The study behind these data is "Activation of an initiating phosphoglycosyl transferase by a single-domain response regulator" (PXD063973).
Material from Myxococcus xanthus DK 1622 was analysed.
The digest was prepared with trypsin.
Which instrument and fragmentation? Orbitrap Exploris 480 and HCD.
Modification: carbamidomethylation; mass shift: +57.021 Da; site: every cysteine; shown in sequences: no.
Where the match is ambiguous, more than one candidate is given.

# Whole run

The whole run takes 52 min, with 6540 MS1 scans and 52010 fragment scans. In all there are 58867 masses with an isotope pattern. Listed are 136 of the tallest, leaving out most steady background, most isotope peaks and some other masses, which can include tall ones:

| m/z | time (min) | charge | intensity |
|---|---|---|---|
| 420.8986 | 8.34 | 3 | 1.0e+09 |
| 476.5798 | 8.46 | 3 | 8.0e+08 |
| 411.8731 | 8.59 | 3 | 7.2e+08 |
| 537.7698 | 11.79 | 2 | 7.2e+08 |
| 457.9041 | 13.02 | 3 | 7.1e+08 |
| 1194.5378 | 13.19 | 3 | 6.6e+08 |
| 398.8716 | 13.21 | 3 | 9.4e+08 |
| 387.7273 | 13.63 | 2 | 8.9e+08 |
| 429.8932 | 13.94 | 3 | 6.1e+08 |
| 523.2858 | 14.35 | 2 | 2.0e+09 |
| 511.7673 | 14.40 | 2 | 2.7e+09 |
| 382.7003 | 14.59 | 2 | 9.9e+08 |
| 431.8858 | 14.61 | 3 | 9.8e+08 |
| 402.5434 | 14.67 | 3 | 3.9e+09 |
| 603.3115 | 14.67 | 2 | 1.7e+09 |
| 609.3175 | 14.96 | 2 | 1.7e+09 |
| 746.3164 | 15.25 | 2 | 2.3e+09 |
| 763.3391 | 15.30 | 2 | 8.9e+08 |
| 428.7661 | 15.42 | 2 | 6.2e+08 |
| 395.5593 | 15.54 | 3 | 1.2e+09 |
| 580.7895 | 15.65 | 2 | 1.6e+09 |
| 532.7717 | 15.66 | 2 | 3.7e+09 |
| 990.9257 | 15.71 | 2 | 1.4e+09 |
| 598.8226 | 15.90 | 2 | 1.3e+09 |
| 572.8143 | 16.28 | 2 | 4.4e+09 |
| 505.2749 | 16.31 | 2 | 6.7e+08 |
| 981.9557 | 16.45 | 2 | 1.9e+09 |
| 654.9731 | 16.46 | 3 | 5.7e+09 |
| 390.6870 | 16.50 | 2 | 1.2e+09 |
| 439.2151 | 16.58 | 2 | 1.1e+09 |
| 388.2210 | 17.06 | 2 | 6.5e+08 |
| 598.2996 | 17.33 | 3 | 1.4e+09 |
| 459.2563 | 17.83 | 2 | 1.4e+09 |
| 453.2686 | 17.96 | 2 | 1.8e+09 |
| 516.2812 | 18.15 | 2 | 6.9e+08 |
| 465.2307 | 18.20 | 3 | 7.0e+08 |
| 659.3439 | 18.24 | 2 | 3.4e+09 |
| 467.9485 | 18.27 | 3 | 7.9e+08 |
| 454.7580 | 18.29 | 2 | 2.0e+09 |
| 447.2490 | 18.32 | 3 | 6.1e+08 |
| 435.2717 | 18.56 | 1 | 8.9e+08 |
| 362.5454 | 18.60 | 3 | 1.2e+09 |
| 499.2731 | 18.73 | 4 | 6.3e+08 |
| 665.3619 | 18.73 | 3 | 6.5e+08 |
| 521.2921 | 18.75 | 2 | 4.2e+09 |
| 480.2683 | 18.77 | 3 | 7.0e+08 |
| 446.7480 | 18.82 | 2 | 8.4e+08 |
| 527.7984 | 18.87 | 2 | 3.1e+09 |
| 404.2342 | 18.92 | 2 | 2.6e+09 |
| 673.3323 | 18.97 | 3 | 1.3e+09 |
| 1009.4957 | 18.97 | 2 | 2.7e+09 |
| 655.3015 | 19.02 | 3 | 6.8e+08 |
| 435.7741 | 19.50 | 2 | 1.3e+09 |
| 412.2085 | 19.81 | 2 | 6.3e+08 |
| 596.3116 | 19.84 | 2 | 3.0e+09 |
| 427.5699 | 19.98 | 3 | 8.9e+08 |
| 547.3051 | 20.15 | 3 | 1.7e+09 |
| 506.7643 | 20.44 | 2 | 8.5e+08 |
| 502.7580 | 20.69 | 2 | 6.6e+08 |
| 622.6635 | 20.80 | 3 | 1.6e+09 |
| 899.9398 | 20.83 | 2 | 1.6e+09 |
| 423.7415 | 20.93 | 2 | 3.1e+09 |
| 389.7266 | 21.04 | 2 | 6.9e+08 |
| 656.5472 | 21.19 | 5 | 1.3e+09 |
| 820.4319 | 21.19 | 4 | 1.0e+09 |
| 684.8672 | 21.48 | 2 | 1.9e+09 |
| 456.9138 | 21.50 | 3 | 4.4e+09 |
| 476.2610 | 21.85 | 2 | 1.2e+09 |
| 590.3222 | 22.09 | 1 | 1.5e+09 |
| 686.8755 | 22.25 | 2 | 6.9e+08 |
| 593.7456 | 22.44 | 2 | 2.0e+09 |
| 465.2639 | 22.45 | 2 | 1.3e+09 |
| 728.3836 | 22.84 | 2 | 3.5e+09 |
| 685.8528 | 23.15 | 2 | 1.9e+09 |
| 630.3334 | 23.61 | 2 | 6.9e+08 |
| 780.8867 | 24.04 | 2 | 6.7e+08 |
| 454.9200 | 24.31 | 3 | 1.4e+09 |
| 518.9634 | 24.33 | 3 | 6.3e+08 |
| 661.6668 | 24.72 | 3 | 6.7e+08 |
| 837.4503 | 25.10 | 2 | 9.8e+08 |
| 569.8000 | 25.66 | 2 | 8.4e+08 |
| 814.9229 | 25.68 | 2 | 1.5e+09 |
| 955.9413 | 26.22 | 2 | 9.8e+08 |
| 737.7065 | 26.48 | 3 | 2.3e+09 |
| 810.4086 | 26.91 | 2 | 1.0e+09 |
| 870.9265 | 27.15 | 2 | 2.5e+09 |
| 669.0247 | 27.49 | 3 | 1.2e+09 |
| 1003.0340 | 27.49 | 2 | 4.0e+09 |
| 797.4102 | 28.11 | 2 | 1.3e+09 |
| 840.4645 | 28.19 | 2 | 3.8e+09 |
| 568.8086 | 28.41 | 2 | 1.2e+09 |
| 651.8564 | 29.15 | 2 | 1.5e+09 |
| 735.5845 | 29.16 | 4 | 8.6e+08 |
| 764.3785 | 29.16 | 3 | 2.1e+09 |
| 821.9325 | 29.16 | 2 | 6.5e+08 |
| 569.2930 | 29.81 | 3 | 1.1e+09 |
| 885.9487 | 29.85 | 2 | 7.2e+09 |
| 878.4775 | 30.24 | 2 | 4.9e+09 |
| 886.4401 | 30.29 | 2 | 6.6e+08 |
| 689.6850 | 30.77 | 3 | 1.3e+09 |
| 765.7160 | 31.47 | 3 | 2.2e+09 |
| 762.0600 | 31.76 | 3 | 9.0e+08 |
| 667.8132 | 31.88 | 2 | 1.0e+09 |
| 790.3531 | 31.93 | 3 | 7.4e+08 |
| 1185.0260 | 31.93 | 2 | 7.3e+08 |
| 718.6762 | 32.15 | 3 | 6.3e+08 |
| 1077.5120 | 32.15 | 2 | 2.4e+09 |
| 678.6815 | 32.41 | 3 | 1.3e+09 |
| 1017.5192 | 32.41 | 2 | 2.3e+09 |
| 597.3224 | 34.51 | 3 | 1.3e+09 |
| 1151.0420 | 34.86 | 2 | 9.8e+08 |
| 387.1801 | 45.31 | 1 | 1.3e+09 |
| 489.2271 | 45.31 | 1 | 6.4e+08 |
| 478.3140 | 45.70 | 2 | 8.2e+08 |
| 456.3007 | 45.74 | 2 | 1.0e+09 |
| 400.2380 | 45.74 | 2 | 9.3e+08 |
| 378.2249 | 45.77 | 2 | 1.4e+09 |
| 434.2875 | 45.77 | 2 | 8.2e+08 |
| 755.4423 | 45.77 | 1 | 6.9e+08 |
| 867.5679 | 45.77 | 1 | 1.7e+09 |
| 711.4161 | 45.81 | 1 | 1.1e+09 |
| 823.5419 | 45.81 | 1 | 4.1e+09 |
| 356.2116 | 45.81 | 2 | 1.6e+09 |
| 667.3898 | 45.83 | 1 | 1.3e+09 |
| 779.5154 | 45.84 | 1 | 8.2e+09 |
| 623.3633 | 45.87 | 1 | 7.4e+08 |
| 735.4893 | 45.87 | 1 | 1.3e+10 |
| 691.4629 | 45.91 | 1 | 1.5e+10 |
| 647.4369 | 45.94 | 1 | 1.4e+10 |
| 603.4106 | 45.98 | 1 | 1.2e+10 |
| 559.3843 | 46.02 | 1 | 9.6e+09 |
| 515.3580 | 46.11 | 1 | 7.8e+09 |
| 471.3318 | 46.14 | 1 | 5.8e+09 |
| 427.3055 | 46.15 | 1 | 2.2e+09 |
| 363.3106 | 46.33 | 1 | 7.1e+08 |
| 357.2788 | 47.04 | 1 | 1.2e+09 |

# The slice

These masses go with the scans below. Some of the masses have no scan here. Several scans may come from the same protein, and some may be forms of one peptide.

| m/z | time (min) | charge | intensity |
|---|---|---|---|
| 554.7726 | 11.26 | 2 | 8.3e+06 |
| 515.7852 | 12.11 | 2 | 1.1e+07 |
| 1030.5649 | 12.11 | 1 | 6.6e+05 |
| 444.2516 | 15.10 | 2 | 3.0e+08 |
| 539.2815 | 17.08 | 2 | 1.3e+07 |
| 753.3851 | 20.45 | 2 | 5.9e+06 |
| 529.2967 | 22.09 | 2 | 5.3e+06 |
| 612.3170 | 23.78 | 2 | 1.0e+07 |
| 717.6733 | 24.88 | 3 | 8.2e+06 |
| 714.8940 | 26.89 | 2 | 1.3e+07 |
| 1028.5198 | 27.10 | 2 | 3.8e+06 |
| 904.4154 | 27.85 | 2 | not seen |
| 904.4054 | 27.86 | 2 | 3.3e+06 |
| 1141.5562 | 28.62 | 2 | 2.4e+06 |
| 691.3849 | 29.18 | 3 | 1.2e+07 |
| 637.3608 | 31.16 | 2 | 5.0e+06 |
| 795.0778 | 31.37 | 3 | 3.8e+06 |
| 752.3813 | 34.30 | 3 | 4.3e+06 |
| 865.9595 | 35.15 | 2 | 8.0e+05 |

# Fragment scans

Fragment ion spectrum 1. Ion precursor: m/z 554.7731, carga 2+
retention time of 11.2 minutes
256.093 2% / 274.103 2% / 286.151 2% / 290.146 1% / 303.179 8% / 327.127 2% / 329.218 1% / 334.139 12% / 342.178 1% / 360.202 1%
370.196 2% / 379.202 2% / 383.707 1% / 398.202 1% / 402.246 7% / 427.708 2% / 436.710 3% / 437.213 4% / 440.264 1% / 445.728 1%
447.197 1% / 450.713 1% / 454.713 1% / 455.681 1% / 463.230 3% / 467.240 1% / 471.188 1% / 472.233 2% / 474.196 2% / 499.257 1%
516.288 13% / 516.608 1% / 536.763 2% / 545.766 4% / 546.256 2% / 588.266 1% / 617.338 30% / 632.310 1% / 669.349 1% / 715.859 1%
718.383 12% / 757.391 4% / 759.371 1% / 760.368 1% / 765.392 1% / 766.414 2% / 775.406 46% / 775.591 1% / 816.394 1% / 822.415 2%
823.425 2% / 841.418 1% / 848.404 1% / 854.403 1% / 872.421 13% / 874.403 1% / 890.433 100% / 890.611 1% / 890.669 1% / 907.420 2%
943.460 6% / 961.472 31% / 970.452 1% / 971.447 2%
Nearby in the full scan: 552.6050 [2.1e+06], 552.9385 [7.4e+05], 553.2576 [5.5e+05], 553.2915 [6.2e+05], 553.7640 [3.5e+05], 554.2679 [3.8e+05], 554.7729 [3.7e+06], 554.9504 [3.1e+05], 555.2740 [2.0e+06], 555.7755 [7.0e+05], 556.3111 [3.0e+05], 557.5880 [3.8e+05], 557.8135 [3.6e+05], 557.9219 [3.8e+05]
Peak annotations: 303.179 (y2 +QR), 402.246 (y3 +V), 516.288 (y4 +N), 617.338 (y5 +T), 718.383 (y6 +T), 775.406 (y7 +G), 890.433 (y8 +D), 961.472 (y9 +A), 334.139 (b3 +FAD), 286.151 (y2-NH3), 499.257 (y4-NH3), 757.391 (y7-H2O), 379.202 (y7-H2O 2+), 872.421 (y8-H2O), 943.460 (y9-H2O), 472.233 (y9-H2O 2+), 474.196 (b5-H2O), 545.766 (parent-H2O 2+), 546.256 (parent-NH3 2+), 256.093 (int DGT-H2O), 274.103 (int DGT), 342.178 (int NVQ)
Sequences that fit:
#1 FADGTTNVQR | 99%

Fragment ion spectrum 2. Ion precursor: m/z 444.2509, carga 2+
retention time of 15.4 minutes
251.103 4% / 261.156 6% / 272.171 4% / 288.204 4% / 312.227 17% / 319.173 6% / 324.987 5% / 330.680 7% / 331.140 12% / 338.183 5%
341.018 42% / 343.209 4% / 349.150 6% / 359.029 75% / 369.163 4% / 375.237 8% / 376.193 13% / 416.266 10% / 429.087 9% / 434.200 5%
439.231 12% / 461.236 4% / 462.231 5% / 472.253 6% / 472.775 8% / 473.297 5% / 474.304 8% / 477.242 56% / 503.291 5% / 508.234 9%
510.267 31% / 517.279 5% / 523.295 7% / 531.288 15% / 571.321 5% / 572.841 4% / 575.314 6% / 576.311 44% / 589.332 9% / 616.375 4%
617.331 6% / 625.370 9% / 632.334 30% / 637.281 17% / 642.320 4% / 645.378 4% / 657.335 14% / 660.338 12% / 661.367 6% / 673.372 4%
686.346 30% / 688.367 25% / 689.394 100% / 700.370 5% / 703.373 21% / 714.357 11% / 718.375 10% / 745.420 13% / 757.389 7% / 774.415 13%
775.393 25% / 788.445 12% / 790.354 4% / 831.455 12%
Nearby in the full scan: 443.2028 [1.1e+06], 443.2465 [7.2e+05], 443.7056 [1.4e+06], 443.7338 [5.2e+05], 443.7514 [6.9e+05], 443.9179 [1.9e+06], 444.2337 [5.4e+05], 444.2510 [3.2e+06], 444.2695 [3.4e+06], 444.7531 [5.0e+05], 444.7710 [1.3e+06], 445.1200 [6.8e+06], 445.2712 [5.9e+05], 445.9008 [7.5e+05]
Peak annotations: 288.204 (y2 +IR), 416.266 (y4 +GA), 531.288 (y5 +D), 632.334 (y6 +T), 745.420 (y7 +L)
Sequences that fit:
#1 AALTDGAIR | 90%
Probably co-isolated: ANVTLLEKENAK (3+), giving 461.236 (y4), 589.332 (y5), 718.375 (y6), 831.455 (y7)

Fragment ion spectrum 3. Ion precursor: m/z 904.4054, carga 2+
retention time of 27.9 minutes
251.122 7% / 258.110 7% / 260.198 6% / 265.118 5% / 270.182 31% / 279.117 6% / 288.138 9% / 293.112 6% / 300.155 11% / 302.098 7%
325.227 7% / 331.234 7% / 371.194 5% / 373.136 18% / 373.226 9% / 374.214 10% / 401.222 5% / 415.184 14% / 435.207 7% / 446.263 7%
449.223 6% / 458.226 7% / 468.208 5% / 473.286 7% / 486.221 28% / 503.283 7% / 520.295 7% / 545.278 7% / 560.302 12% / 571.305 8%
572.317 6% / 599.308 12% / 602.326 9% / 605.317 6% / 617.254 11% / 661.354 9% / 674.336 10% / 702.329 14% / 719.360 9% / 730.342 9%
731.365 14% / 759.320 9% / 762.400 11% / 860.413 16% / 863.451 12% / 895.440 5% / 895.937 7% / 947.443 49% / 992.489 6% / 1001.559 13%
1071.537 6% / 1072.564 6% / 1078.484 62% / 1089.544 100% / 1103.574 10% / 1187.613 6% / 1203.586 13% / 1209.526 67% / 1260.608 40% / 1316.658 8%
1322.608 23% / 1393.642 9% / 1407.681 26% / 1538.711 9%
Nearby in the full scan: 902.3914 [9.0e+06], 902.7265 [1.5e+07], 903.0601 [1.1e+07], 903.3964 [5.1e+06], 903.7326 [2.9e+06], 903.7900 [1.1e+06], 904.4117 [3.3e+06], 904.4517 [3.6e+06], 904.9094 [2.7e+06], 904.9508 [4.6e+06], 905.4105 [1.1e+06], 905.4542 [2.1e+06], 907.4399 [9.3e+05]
Peak annotations: 374.214 (y3 +QAR), 473.286 (y4 +V), 602.326 (y5 +E), 731.365 (y6 +E), 860.413 (y7 +E), 947.443 (y8 +S), 1078.484 (y9 +M), 1209.526 (y10 +M), 1322.608 (y11 +L), 1393.642 (y12 +A), 300.155 (b3 +LDA), 415.184 (b4 +D), 486.221 (b5 +A), 599.308 (b6 +L), 730.342 (b7 +M), 468.208 (b5-H2O), 458.226 (a5), 571.305 (a6), 258.110 (int ADA), 302.098 (int DAD), 371.194 (int ADAL), 373.136 (int DADA)
Sequences that fit:
#1 LDADALMMSEEEVQAR | 90%

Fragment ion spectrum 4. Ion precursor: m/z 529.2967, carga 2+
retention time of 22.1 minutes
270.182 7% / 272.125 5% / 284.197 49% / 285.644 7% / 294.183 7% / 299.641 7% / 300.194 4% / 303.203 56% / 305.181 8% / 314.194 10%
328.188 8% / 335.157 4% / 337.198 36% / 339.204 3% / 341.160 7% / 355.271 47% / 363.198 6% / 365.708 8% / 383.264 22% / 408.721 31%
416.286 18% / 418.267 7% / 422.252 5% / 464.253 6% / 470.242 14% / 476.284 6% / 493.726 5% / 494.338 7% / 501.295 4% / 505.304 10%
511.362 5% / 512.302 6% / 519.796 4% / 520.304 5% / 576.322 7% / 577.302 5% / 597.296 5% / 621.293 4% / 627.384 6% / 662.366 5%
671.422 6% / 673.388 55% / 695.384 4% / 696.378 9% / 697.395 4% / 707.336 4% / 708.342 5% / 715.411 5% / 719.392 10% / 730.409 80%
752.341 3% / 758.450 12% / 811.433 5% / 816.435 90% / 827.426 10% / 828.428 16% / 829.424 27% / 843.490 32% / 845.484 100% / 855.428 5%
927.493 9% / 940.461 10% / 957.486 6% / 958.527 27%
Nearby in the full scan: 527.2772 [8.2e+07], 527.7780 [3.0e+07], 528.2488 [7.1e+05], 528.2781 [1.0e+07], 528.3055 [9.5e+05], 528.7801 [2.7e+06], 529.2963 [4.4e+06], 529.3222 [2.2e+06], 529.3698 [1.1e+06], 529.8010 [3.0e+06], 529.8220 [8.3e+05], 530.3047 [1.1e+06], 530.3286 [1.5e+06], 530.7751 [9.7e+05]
Peak annotations: 305.181 (y3 +TGK), 418.267 (y4 +L), 505.304 (y5 +S), 673.388 (y7 +PA), 337.198 (y7 2+), 730.409 (y8 +G), 365.708 (y8 2+), 843.490 (y9 +L), 422.252 (y9 2+), 958.527 (y10 +D), 328.188 (b3 +VDL), 464.253 (b5-H2O), 300.194 (a3), 339.204 (int LGPA)
Sequences that fit:
#1 VDLGPASLTGK | 99%

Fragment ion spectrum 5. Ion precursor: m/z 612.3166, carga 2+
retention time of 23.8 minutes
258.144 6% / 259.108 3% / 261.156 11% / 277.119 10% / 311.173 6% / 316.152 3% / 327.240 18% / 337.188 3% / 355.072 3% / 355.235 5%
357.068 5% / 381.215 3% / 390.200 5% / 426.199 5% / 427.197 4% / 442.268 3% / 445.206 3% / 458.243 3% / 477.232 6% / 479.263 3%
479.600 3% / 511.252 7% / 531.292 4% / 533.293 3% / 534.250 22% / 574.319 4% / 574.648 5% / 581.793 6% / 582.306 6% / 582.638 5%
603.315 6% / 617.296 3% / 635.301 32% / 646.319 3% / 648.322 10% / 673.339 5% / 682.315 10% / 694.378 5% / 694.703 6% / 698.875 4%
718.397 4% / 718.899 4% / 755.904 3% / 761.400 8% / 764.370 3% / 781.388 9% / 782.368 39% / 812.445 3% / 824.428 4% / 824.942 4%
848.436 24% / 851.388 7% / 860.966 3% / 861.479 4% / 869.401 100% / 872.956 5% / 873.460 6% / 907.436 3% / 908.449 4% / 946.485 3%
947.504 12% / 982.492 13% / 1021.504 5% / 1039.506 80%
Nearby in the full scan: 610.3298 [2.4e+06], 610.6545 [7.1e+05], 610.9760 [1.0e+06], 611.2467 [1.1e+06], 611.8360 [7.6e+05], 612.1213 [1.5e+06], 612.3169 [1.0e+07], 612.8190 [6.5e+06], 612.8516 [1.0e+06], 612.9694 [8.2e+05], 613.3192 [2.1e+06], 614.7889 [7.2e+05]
Peak annotations: 261.156 (y3 +GGK), 390.200 (y4 +E), 477.232 (y5 +S), 534.250 (y6 +G), 635.301 (y7 +T), 782.368 (y8 +F), 869.401 (y9 +S), 982.492 (y10 +L), 1039.506 (y11 +G), 355.235 (b4), 442.268 (b5 +S), 617.296 (y7-H2O), 851.388 (y9-H2O), 426.199 (y9-H2O 2+), 1021.504 (y11-H2O), 511.252 (y11-H2O 2+), 327.240 (a4), 603.315 (parent-H2O 2+), 258.144 (int GLS)
Sequences that fit:
#1 ALGLSFTGSEGGK | 99%

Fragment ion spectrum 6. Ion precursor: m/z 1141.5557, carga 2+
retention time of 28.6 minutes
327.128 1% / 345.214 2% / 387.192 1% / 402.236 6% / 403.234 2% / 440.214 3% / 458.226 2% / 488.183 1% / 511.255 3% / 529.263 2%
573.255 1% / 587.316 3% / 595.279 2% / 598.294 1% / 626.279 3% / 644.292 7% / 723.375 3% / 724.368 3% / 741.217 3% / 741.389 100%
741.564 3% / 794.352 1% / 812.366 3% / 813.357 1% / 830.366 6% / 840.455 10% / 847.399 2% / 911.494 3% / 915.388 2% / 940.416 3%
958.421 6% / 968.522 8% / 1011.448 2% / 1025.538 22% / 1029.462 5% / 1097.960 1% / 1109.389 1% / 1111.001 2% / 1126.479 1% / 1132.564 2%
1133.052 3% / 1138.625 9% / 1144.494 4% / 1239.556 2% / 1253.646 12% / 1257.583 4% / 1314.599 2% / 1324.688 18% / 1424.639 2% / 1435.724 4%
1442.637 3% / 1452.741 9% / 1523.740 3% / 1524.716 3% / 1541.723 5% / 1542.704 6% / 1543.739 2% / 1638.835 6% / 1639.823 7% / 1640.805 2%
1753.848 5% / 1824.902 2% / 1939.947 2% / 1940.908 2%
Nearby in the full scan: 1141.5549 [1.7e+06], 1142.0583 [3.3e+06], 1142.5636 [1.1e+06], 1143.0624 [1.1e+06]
Peak annotations: 345.214 (y3 +PTK), 402.236 (y4 +G), 587.316 (y6 +GQ), 741.389 (y8 +PG), 840.455 (y9 +V), 911.494 (y10 +A), 968.522 (y11 +G), 1025.538 (y12 +G), 1138.625 (y13 +L), 1253.646 (y14 +D), 1324.688 (y15 +A), 1452.741 (y16 +Q), 1638.835 (y17 +W), 1753.848 (y18 +D), 1824.902 (y19 +A), 1939.947 (y20 +D), 458.226 (b5), 529.263 (b6 +A), 644.292 (b7 +D), 830.366 (b8 +W), 958.421 (b9 +Q), 1029.462 (b10 +A), 1144.494 (b11 +D), 1257.583 (b12 +L), 1314.599 (b13 +G), 1442.637 (b15 +GA), 1541.723 (b16 +V), 723.375 (y8-H2O), 724.368 (y8-NH3), 1435.724 (y16-NH3), 440.214 (b5-H2O), 511.255 (b6-H2O), 626.279 (b7-H2O), 812.366 (b8-H2O), 940.416 (b9-H2O), 1011.448 (b10-H2O), 1126.479 (b11-H2O), 1239.556 (b12-H2O), 1424.639 (b15-H2O), 1523.740 (b16-H2O), 1524.716 (b16-NH3), 1132.564 (parent-H2O 2+), 1133.052 (parent-NH3 2+)
Sequences that fit:
#1 AGTLDADWQADLGGAVPGGQGPTK | 99%

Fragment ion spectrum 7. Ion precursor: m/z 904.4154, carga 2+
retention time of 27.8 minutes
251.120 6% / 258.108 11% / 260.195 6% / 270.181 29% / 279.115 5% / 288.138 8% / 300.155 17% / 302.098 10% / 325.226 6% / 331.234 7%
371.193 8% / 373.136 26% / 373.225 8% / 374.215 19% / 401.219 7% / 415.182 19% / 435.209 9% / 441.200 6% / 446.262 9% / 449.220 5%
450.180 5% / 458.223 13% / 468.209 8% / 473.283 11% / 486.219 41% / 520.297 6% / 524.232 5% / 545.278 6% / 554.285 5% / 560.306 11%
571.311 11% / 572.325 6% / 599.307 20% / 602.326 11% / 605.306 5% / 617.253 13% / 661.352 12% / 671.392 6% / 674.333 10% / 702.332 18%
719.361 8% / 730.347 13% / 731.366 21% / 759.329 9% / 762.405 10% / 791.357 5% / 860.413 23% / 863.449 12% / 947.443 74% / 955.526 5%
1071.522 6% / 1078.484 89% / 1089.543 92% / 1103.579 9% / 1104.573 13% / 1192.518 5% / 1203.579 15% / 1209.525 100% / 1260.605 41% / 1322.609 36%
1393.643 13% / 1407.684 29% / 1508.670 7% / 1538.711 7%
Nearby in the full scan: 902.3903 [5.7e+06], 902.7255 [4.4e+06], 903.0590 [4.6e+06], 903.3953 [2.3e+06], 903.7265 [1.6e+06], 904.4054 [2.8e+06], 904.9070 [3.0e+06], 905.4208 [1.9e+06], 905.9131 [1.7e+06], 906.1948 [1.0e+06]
Same precursor as scan 3 and at about the same time. The peaks in common include scan 3's y5, y6, y7, y8, y9, y10, y11 and y12.
Peak annotations: 374.215 (y3 +QAR), 473.283 (y4 +V), 602.326 (y5 +E), 731.366 (y6 +E), 860.413 (y7 +E), 947.443 (y8 +S), 1078.484 (y9 +M), 1209.525 (y10 +M), 1322.609 (y11 +L), 1393.643 (y12 +A), 1508.670 (y13 +D), 300.155 (b3 +LDA), 415.182 (b4 +D), 486.219 (b5 +A), 599.307 (b6 +L), 730.347 (b7 +M), 468.209 (b5-H2O), 458.223 (a5), 571.311 (a6), 258.108 (int ADA), 302.098 (int DAD), 371.193 (int ADAL), 373.136 (int DADA)
Sequences that fit:
#1 LDADALMMSEEEVQAR | 99%

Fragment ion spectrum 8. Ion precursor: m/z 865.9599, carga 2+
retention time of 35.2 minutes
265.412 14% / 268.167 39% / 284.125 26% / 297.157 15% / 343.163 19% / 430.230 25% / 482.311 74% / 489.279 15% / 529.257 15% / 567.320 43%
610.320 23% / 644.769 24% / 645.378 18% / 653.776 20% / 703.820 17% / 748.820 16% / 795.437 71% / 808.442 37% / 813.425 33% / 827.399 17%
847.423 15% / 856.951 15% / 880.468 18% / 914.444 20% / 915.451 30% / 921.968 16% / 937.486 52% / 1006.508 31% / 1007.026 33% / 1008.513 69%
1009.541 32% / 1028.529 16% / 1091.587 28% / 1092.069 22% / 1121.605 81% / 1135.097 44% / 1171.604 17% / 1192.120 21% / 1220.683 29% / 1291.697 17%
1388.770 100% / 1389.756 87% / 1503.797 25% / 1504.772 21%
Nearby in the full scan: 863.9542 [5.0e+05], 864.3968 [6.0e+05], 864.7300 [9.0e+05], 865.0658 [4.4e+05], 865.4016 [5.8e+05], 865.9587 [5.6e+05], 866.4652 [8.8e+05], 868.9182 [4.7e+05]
Peak annotations: 482.311 (y4), 645.378 (y5 +Y), 808.442 (y6 +Y), 937.486 (y7 +E), 1008.513 (y8 +A), 1121.605 (y9 +L), 1220.683 (y10 +V), 1291.697 (y11 +A), 1388.770 (y12 +P), 1503.797 (y13 +D), 343.163 (b3 +NLD), 610.320 (b6 +PAV), 856.951 (parent-H2O 2+), 268.167 (int PAV), 284.125 (int DPA)
Sequences that fit:
#1 NLDPAVLAEYYPPLR | 99%

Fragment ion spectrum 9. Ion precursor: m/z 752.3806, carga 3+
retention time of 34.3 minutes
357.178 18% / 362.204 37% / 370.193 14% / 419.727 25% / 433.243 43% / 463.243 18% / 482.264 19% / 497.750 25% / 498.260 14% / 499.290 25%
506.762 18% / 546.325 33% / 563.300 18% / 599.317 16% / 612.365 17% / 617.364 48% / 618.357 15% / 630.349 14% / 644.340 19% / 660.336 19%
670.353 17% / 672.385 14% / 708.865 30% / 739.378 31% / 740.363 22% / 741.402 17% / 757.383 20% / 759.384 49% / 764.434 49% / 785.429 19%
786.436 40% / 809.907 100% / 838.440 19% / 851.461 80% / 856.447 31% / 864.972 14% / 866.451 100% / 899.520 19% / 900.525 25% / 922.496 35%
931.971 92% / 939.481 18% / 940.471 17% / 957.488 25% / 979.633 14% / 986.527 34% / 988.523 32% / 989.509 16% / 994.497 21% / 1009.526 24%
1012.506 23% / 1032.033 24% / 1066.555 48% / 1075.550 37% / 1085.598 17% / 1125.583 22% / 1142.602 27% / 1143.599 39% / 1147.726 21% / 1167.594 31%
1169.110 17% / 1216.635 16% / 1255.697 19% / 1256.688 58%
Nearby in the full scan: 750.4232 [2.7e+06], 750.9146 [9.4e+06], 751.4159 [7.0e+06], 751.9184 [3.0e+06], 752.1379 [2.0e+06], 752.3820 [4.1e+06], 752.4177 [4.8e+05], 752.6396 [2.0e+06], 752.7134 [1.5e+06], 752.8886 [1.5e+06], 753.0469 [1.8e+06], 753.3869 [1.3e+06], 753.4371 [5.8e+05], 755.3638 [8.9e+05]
Peak annotations: 362.204 (y4), 433.243 (y5 +A), 546.325 (y6 +L), 617.364 (y7 +A), 764.434 (y8 +F), 851.461 (y9 +S), 922.496 (y10 +A), 1009.526 (y11 +S), 1066.555 (y12 +G), 1167.594 (y13 +T), 499.290 (b5), 612.365 (b6 +L), 741.402 (b7 +E), 856.447 (b8 +D), 957.488 (b9 +T), 482.264 (b5-NH3), 838.440 (b8-H2O), 939.481 (b9-H2O), 940.471 (b9-NH3)
Sequences that fit:
#1 LTANVLEDTMTGSASFALAGTGK | 99%
Probably co-isolated: TALQNAASVSSLMLTTEAMVAERPKEEK (4+), giving 599.317 (b6), 630.349 (y5), 670.353 (b7), 757.383 (b8), 986.527 (y8), 1085.598 (y9), 1143.599 (b12), 1216.635 (y10)

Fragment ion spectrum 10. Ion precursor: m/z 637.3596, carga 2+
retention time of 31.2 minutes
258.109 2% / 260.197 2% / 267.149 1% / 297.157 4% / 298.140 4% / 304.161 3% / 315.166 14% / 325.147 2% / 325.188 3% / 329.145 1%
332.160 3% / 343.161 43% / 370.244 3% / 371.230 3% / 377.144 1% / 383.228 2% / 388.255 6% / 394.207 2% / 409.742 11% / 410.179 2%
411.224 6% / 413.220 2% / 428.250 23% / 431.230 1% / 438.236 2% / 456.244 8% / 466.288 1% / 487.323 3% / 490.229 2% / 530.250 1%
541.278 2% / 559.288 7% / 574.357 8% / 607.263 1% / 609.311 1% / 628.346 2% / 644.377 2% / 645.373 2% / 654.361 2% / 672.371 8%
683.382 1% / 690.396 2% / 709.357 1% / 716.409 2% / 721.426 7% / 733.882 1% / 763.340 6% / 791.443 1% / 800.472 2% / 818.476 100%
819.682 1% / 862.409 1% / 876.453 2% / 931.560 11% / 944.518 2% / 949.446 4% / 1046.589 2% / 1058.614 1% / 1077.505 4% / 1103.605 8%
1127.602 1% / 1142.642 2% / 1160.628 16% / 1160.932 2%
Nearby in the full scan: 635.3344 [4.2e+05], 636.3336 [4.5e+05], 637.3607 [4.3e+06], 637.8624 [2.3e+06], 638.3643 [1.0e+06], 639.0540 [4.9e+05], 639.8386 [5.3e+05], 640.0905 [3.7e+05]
Peak annotations: 260.197 (y2 +IK), 388.255 (y3 +Q), 487.323 (y4 +V), 574.357 (y5 +S), 721.426 (y6 +F), 818.476 (y7 +P), 409.742 (y7 2+), 931.560 (y8 +L), 466.288 (y8 2+), 1046.589 (y9 +D), 1103.605 (y10 +G), 1160.628 (y11 +G), 343.161 (b4), 456.244 (b5 +L), 1127.602 (b11), 370.244 (y3-H2O), 371.230 (y3-NH3), 800.472 (y7-H2O), 325.147 (b4-H2O), 438.236 (b5-H2O), 315.166 (a4), 428.250 (a5), 332.160 (int PFS), 431.230 (int PFSV), 559.288 (int PFSVQ), 672.371 (int PFSVQI)
Sequences that fit:
#1 LGGDLPFSVQIK | 99%

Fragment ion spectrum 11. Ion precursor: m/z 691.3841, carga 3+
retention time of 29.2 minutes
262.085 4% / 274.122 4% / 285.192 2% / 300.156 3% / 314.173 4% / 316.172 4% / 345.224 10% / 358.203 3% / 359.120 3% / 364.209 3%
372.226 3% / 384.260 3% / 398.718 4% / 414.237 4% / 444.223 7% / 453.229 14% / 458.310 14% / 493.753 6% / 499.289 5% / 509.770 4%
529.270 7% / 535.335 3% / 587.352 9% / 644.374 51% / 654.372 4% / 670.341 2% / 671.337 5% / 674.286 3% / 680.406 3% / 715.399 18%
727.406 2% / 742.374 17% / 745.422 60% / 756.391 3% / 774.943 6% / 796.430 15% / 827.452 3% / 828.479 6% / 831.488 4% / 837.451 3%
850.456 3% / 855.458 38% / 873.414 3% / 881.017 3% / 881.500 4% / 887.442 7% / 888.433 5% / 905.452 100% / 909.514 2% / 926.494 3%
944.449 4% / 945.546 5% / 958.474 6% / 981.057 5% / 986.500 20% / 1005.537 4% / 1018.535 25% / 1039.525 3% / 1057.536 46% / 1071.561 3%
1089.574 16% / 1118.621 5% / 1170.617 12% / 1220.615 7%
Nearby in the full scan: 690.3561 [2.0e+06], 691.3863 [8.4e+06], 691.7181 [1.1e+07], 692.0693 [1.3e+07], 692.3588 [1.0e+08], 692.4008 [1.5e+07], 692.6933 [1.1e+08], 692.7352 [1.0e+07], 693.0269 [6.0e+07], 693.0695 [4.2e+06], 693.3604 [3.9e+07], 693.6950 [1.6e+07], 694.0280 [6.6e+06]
Peak annotations: 372.226 (y3 +PQK), 654.372 (b13-NH3 2+)
Sequences that fit:
#1 VKVEGVAVEQALTQFTPQK | 55%
#2 something else | 45%
Probably co-isolated: GKVVDGDAIMAICTGELVAR (3+), giving 285.192 (b3), 345.224 (y3), 384.260 (b4), 458.310 (y4), 499.289 (b5), 587.352 (y5), 644.374 (y6), 671.337 (b7), 742.374 (b8), 745.422 (y7), 855.458 (b9), 905.452 (y8), 986.500 (b10), 1018.535 (y9), 1057.536 (b11), 1089.574 (y10), 1170.617 (b12), 1220.615 (y11)

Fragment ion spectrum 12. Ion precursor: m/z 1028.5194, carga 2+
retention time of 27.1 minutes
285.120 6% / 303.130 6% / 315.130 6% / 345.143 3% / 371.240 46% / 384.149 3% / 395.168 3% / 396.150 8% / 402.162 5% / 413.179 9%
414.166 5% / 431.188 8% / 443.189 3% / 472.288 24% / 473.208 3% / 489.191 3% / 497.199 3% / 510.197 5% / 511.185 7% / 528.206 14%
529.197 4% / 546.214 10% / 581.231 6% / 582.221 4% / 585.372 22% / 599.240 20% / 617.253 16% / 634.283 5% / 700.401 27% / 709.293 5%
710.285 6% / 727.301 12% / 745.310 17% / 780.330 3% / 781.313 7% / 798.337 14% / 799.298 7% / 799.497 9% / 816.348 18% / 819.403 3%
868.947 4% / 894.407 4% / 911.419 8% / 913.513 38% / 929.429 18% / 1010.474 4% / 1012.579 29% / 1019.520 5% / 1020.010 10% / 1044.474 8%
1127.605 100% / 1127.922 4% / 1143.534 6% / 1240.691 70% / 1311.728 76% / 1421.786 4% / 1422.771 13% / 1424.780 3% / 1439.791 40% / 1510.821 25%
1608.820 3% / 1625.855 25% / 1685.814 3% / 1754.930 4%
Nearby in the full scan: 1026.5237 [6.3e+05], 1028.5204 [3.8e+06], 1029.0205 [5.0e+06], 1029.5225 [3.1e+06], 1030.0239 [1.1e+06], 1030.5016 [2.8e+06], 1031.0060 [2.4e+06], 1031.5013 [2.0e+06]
Peak annotations: 371.240 (y3 +PVR), 472.288 (y4 +T), 585.372 (y5 +L), 700.401 (y6 +D), 913.513 (y8 +NV), 1012.579 (y9 +V), 1127.605 (y10 +D), 1240.691 (y11 +I), 1311.728 (y12 +A), 1439.791 (y13 +Q), 1510.821 (y14 +A), 1625.855 (y15 +D), 303.130 (b4), 431.188 (b5 +Q), 546.214 (b6 +D), 617.253 (b7 +A), 745.310 (b8 +Q), 816.348 (b9 +A), 929.429 (b10 +I), 1143.534 (b12 +DV), 1685.814 (b17), 1421.786 (y13-H2O), 1422.771 (y13-NH3), 1608.820 (y15-NH3), 868.947 (y16-NH3 2+), 285.120 (b4-H2O), 413.179 (b5-H2O), 414.166 (b5-NH3), 528.206 (b6-H2O), 599.240 (b7-H2O), 727.301 (b8-H2O), 798.337 (b9-H2O), 911.419 (b10-H2O), 1019.520 (parent-H2O 2+), 1020.010 (parent-NH3 2+), 315.130 (int QDA), 345.143 (int TQD), 402.162 (int GTQD), 443.189 (int QDAQ)
Sequences that fit:
#1 GSGTQDAQAIDVNVDLTPVR | 99%

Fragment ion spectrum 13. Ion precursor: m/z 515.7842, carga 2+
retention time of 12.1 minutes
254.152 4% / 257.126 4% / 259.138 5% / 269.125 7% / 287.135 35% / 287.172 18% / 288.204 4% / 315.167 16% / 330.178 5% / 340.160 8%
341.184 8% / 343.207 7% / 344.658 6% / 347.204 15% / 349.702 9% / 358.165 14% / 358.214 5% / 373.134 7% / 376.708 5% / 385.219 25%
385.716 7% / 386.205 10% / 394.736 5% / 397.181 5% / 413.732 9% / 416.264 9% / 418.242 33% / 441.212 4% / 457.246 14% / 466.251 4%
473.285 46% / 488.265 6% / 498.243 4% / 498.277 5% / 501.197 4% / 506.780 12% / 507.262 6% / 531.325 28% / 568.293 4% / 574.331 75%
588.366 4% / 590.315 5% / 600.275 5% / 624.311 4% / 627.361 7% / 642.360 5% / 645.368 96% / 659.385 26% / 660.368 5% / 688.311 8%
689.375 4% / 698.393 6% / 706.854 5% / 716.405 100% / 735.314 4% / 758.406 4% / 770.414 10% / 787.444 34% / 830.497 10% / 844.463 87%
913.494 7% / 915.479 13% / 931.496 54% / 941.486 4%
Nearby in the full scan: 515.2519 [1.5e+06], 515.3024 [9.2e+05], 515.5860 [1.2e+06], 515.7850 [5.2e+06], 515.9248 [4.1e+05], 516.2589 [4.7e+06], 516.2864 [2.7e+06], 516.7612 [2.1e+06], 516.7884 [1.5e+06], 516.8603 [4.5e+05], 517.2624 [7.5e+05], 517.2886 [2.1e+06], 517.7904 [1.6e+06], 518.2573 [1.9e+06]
Peak annotations: 288.204 (y2 +LR), 416.264 (y4 +GA), 473.285 (y5 +G), 574.331 (y6 +T), 645.368 (y7 +A), 716.405 (y8 +A), 787.444 (y9 +A), 844.463 (y10 +G), 931.496 (y11 +S), 466.251 (y11 2+), 315.167 (b4), 386.205 (b5 +A), 457.246 (b6 +A), 627.361 (y7-H2O), 698.393 (y8-H2O), 349.702 (y8-H2O 2+), 770.414 (y9-NH3), 385.219 (y9-H2O 2+), 385.716 (y9-NH3 2+), 413.732 (y10-H2O 2+), 913.494 (y11-H2O), 287.172 (a4), 506.780 (parent-H2O 2+), 287.135 (int SGAA)
Sequences that fit:
#1 VSGAAATGGALR | 99%

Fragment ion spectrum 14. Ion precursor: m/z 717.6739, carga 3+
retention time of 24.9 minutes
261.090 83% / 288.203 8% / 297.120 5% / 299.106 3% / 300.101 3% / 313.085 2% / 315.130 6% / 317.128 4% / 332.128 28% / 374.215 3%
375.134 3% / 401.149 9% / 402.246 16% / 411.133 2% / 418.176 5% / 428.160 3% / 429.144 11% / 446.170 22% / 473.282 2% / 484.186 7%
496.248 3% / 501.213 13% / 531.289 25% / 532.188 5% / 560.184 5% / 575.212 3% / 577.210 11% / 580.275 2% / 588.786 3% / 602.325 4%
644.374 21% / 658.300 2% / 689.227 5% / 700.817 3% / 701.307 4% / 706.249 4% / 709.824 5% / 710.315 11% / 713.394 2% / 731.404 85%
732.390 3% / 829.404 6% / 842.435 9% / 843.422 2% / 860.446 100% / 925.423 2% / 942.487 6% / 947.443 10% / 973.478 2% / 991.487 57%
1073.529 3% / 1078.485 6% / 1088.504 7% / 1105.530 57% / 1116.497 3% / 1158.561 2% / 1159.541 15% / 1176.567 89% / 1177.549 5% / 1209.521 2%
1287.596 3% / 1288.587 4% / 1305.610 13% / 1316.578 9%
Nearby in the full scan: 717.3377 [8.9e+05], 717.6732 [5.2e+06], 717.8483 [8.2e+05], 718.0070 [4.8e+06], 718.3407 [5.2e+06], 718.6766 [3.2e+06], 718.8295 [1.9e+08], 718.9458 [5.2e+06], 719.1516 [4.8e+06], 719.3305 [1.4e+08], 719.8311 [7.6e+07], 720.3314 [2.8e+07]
Compared with scan 7, the neutral mass is about 343.18 Da heavier. The peaks in common include scan 7's y3, y4, y5, y8, y9 and y10. Moved by the same mass: scan 7's b5 to 829.404 (b8 here), b6 to 942.487 (b9 here), b7 to 1073.529 (b10 here).
Peak annotations: 374.215 (y3 +QAR), 473.282 (y4 +V), 602.325 (y5 +E), 947.443 (y8 +SEE), 1078.485 (y9 +M), 1209.521 (y10 +M), 829.404 (b8), 942.487 (b9 +L), 1073.529 (b10 +M)
Sequences that fit:
#1 SQKLDADALMMSEEEVQAR | 90%

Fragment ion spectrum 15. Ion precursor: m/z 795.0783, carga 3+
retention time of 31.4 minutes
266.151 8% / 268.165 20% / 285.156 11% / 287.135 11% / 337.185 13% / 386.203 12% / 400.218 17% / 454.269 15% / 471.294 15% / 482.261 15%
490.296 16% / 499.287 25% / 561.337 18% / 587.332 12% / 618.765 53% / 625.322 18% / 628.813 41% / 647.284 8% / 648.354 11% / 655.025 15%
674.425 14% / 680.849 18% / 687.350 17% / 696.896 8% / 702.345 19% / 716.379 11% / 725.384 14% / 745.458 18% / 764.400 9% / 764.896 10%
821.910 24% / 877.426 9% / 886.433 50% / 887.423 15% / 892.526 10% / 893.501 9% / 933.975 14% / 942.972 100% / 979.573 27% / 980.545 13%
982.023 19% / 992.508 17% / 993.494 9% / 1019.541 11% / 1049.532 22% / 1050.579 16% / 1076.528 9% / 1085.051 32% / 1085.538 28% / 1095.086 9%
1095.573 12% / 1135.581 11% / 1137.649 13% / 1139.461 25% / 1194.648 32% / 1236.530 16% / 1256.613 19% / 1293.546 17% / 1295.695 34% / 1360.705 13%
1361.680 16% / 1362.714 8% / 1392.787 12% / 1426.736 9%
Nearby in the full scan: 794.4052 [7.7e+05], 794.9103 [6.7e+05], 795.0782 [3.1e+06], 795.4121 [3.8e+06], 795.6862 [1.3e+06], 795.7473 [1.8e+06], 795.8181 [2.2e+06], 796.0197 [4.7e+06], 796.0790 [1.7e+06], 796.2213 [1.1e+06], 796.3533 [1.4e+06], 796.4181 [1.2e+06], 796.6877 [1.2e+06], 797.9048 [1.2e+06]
Relative to scan 9, this peptide measures about 128.09 Da heavier. Shared peaks include scan 9's b5. Moved by the same mass: scan 9's y4 to 490.296 (y5 here), y5 to 561.337 (y6 here), y6 to 674.425 (y7 here), y7 to 745.458 (y8 here), y8 to 892.526 (y9 here).
Peak annotations: 490.296 (y5), 561.337 (y6 +A), 674.425 (y7 +L), 745.458 (y8 +A), 892.526 (y9 +F), 979.573 (y10 +S), 1194.648 (y13 +GSA), 1295.695 (y14 +T), 648.354 (y14 2+), 1426.736 (y15 +M), 764.400 (y16 2+ +T), 821.910 (y17 2+ +D), 886.433 (y18 2+ +E), 942.972 (y19 2+ +L), 992.508 (y20 2+ +V), 1049.532 (y21 2+ +N), 1085.051 (y22 2+ +A), 1135.581 (y23 2+ +T), 400.218 (b4), 499.287 (b5 +V), 877.426 (y18-H2O 2+), 933.975 (y19-H2O 2+), 1076.528 (y22-NH3 2+), 268.165 (b3-H2O), 482.261 (b5-NH3), 471.294 (a5), 285.156 (int ANV), 287.135 (int TAN), 386.203 (int TANV), 764.896 (y16 2+ iso1)
Sequences that fit:
#1 LTANVLEDTMTGSASFALAGTGKK | 99%

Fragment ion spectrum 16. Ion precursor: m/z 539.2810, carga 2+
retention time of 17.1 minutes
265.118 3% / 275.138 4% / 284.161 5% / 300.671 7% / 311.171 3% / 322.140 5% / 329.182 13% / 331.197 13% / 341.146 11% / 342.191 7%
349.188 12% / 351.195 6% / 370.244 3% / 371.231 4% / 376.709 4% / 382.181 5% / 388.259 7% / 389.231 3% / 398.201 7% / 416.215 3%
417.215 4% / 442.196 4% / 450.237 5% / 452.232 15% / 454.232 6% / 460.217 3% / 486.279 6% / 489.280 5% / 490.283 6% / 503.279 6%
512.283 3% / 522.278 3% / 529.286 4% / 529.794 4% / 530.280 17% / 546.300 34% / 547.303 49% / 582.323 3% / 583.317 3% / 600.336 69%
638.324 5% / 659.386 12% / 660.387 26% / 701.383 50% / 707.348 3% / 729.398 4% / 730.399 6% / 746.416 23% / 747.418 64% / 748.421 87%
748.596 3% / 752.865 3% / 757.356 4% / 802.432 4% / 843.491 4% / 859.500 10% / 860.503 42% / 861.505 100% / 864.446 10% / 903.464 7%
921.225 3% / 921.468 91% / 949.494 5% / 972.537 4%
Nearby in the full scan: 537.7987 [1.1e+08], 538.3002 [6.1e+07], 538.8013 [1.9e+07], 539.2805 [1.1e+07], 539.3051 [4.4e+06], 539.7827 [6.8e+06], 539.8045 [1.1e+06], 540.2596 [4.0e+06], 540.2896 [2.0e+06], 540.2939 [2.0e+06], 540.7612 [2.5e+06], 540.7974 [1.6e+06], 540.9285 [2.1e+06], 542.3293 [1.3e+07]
Peak annotations: 388.259 (y3 +QLK), 503.279 (y4 +D), 600.336 (y5 +P), 300.671 (y5 2+), 701.383 (y6 +T), 351.195 (y6 2+), 864.446 (y7 +Y), 921.468 (y8 +G), 370.244 (y3-H2O), 371.231 (y3-NH3), 582.323 (y5-H2O), 342.191 (y6-H2O 2+), 903.464 (y8-H2O), 452.232 (y8-H2O 2+), 460.217 (b5-H2O), 530.280 (parent-H2O 2+), 322.140 (int GYT), 341.146 (int PDQ), 442.196 (int TPDQ), 454.232 (int PDQL)
Sequences that fit:
#1 GVGYTPDQLK | 99%
Probably co-isolated: SQLSLGTAAAR (2+), giving 329.182 (b3), 416.215 (b4), 489.280 (y5), 546.300 (y6), 659.386 (y7), 746.416 (y8), 859.500 (y9)

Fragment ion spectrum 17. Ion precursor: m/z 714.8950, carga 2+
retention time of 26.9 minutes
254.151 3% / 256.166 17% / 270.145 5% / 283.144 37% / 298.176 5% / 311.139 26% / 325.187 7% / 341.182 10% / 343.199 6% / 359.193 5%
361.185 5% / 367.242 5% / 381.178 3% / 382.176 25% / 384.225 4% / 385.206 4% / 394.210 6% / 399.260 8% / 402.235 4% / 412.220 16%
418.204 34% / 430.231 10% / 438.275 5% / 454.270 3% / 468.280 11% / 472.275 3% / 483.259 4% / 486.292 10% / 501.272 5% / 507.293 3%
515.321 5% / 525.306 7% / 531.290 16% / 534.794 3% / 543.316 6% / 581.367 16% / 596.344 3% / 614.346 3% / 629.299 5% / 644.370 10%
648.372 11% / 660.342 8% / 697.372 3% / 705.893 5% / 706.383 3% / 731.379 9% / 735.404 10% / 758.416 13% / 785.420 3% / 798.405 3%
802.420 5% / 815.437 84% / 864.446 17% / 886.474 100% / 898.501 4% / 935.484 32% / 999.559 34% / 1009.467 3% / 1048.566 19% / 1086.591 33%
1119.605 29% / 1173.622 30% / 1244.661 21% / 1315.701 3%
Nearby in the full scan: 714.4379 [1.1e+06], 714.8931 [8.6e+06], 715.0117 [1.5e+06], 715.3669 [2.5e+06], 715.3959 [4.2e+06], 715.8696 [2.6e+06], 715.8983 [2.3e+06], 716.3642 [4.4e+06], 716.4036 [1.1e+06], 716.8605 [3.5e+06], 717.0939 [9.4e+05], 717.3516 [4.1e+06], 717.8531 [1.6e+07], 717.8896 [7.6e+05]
Peak annotations: 361.185 (y3 +GER), 418.204 (y4 +G), 531.290 (y5 +I), 644.370 (y6 +L), 758.416 (y7 +N), 815.437 (y8 +G), 886.474 (y9 +A), 999.559 (y10 +L), 1086.591 (y11 +S), 1173.622 (y12 +S), 1244.661 (y13 +A), 1315.701 (y14 +A), 256.166 (b3 +LAA), 343.199 (b4 +S), 430.231 (b5 +S), 543.316 (b6 +L), 614.346 (b7 +A), 785.420 (b9 +GN), 898.501 (b10 +L), 798.405 (y8-NH3), 534.794 (y11-H2O 2+), 325.187 (b4-H2O), 412.220 (b5-H2O), 525.306 (b6-H2O), 596.344 (b7-H2O), 402.235 (a5), 515.321 (a6), 705.893 (parent-H2O 2+), 706.383 (parent-NH3 2+), 359.193 (int ASSL)
Sequences that fit:
#1 LAASSLAGNLIGGER | 99%
Probably co-isolated: FYALAESPQLYK (2+), giving 311.139 (b2), 382.176 (b3), 648.372 (y5), 735.404 (y6), 864.446 (y7), 935.484 (y8), 1048.566 (y9), 1119.605 (y10)

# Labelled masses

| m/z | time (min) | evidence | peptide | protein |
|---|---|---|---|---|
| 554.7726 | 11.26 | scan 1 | FADGTTNVQR | AsmA family protein (Q1DFV8) |
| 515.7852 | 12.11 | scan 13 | VSGAAATGGALR | AsmA family protein (Q1DFV8) |
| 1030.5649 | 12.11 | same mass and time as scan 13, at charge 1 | VSGAAATGGALR | AsmA family protein (Q1DFV8) |
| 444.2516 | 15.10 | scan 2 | AALTDGAIR | AsmA family protein (Q1DFV8) |
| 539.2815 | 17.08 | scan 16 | GVGYTPDQLK | AsmA family protein (Q1DFV8) |
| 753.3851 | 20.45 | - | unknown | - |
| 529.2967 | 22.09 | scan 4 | VDLGPASLTGK | AsmA family protein (Q1DFV8) |
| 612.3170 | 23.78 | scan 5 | ALGLSFTGSEGGK | AsmA family protein (Q1DFV8) |
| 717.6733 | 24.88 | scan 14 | SQKLDADALMMSEEEVQAR | AsmA family protein (Q1DFV8) |
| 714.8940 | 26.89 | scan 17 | LAASSLAGNLIGGER | AsmA family protein (Q1DFV8) |
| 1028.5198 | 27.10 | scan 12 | GSGTQDAQAIDVNVDLTPVR | AsmA family protein (Q1DFV8) |
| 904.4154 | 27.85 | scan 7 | LDADALMMSEEEVQAR | AsmA family protein (Q1DFV8) |
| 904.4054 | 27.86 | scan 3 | LDADALMMSEEEVQAR | AsmA family protein (Q1DFV8) |
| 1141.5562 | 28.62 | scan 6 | AGTLDADWQADLGGAVPGGQGPTK | AsmA family protein (Q1DFV8) |
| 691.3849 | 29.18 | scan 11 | VKVEGVAVEQALTQFTPQK (uncertain) | AsmA family protein (Q1DFV8), if the peptide is right |
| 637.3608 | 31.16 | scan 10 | LGGDLPFSVQIK | AsmA family protein (Q1DFV8) |
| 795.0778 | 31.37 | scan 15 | LTANVLEDTMTGSASFALAGTGKK | AsmA family protein (Q1DFV8) |
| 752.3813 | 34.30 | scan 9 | LTANVLEDTMTGSASFALAGTGK | AsmA family protein (Q1DFV8) |
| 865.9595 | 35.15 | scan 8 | NLDPAVLAEYYPPLR | AsmA family protein (Q1DFV8) |

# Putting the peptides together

- Scans 1, 2, 3, 4, 5, 6, 7, 8, 9, 10, 12, 13, 14, 15, 16 and 17: 15 peptides of AsmA family protein (MXAN_0182, Q1DFV8). These scans cover residues 129-138, 171-179, 269-292, 299-311, 337-347, 369-383, 400-419, 440-451, 500-523, 534-552, 671-680, 728-739 and 827-841 of its 900 residues. Scan 11 may belong here too.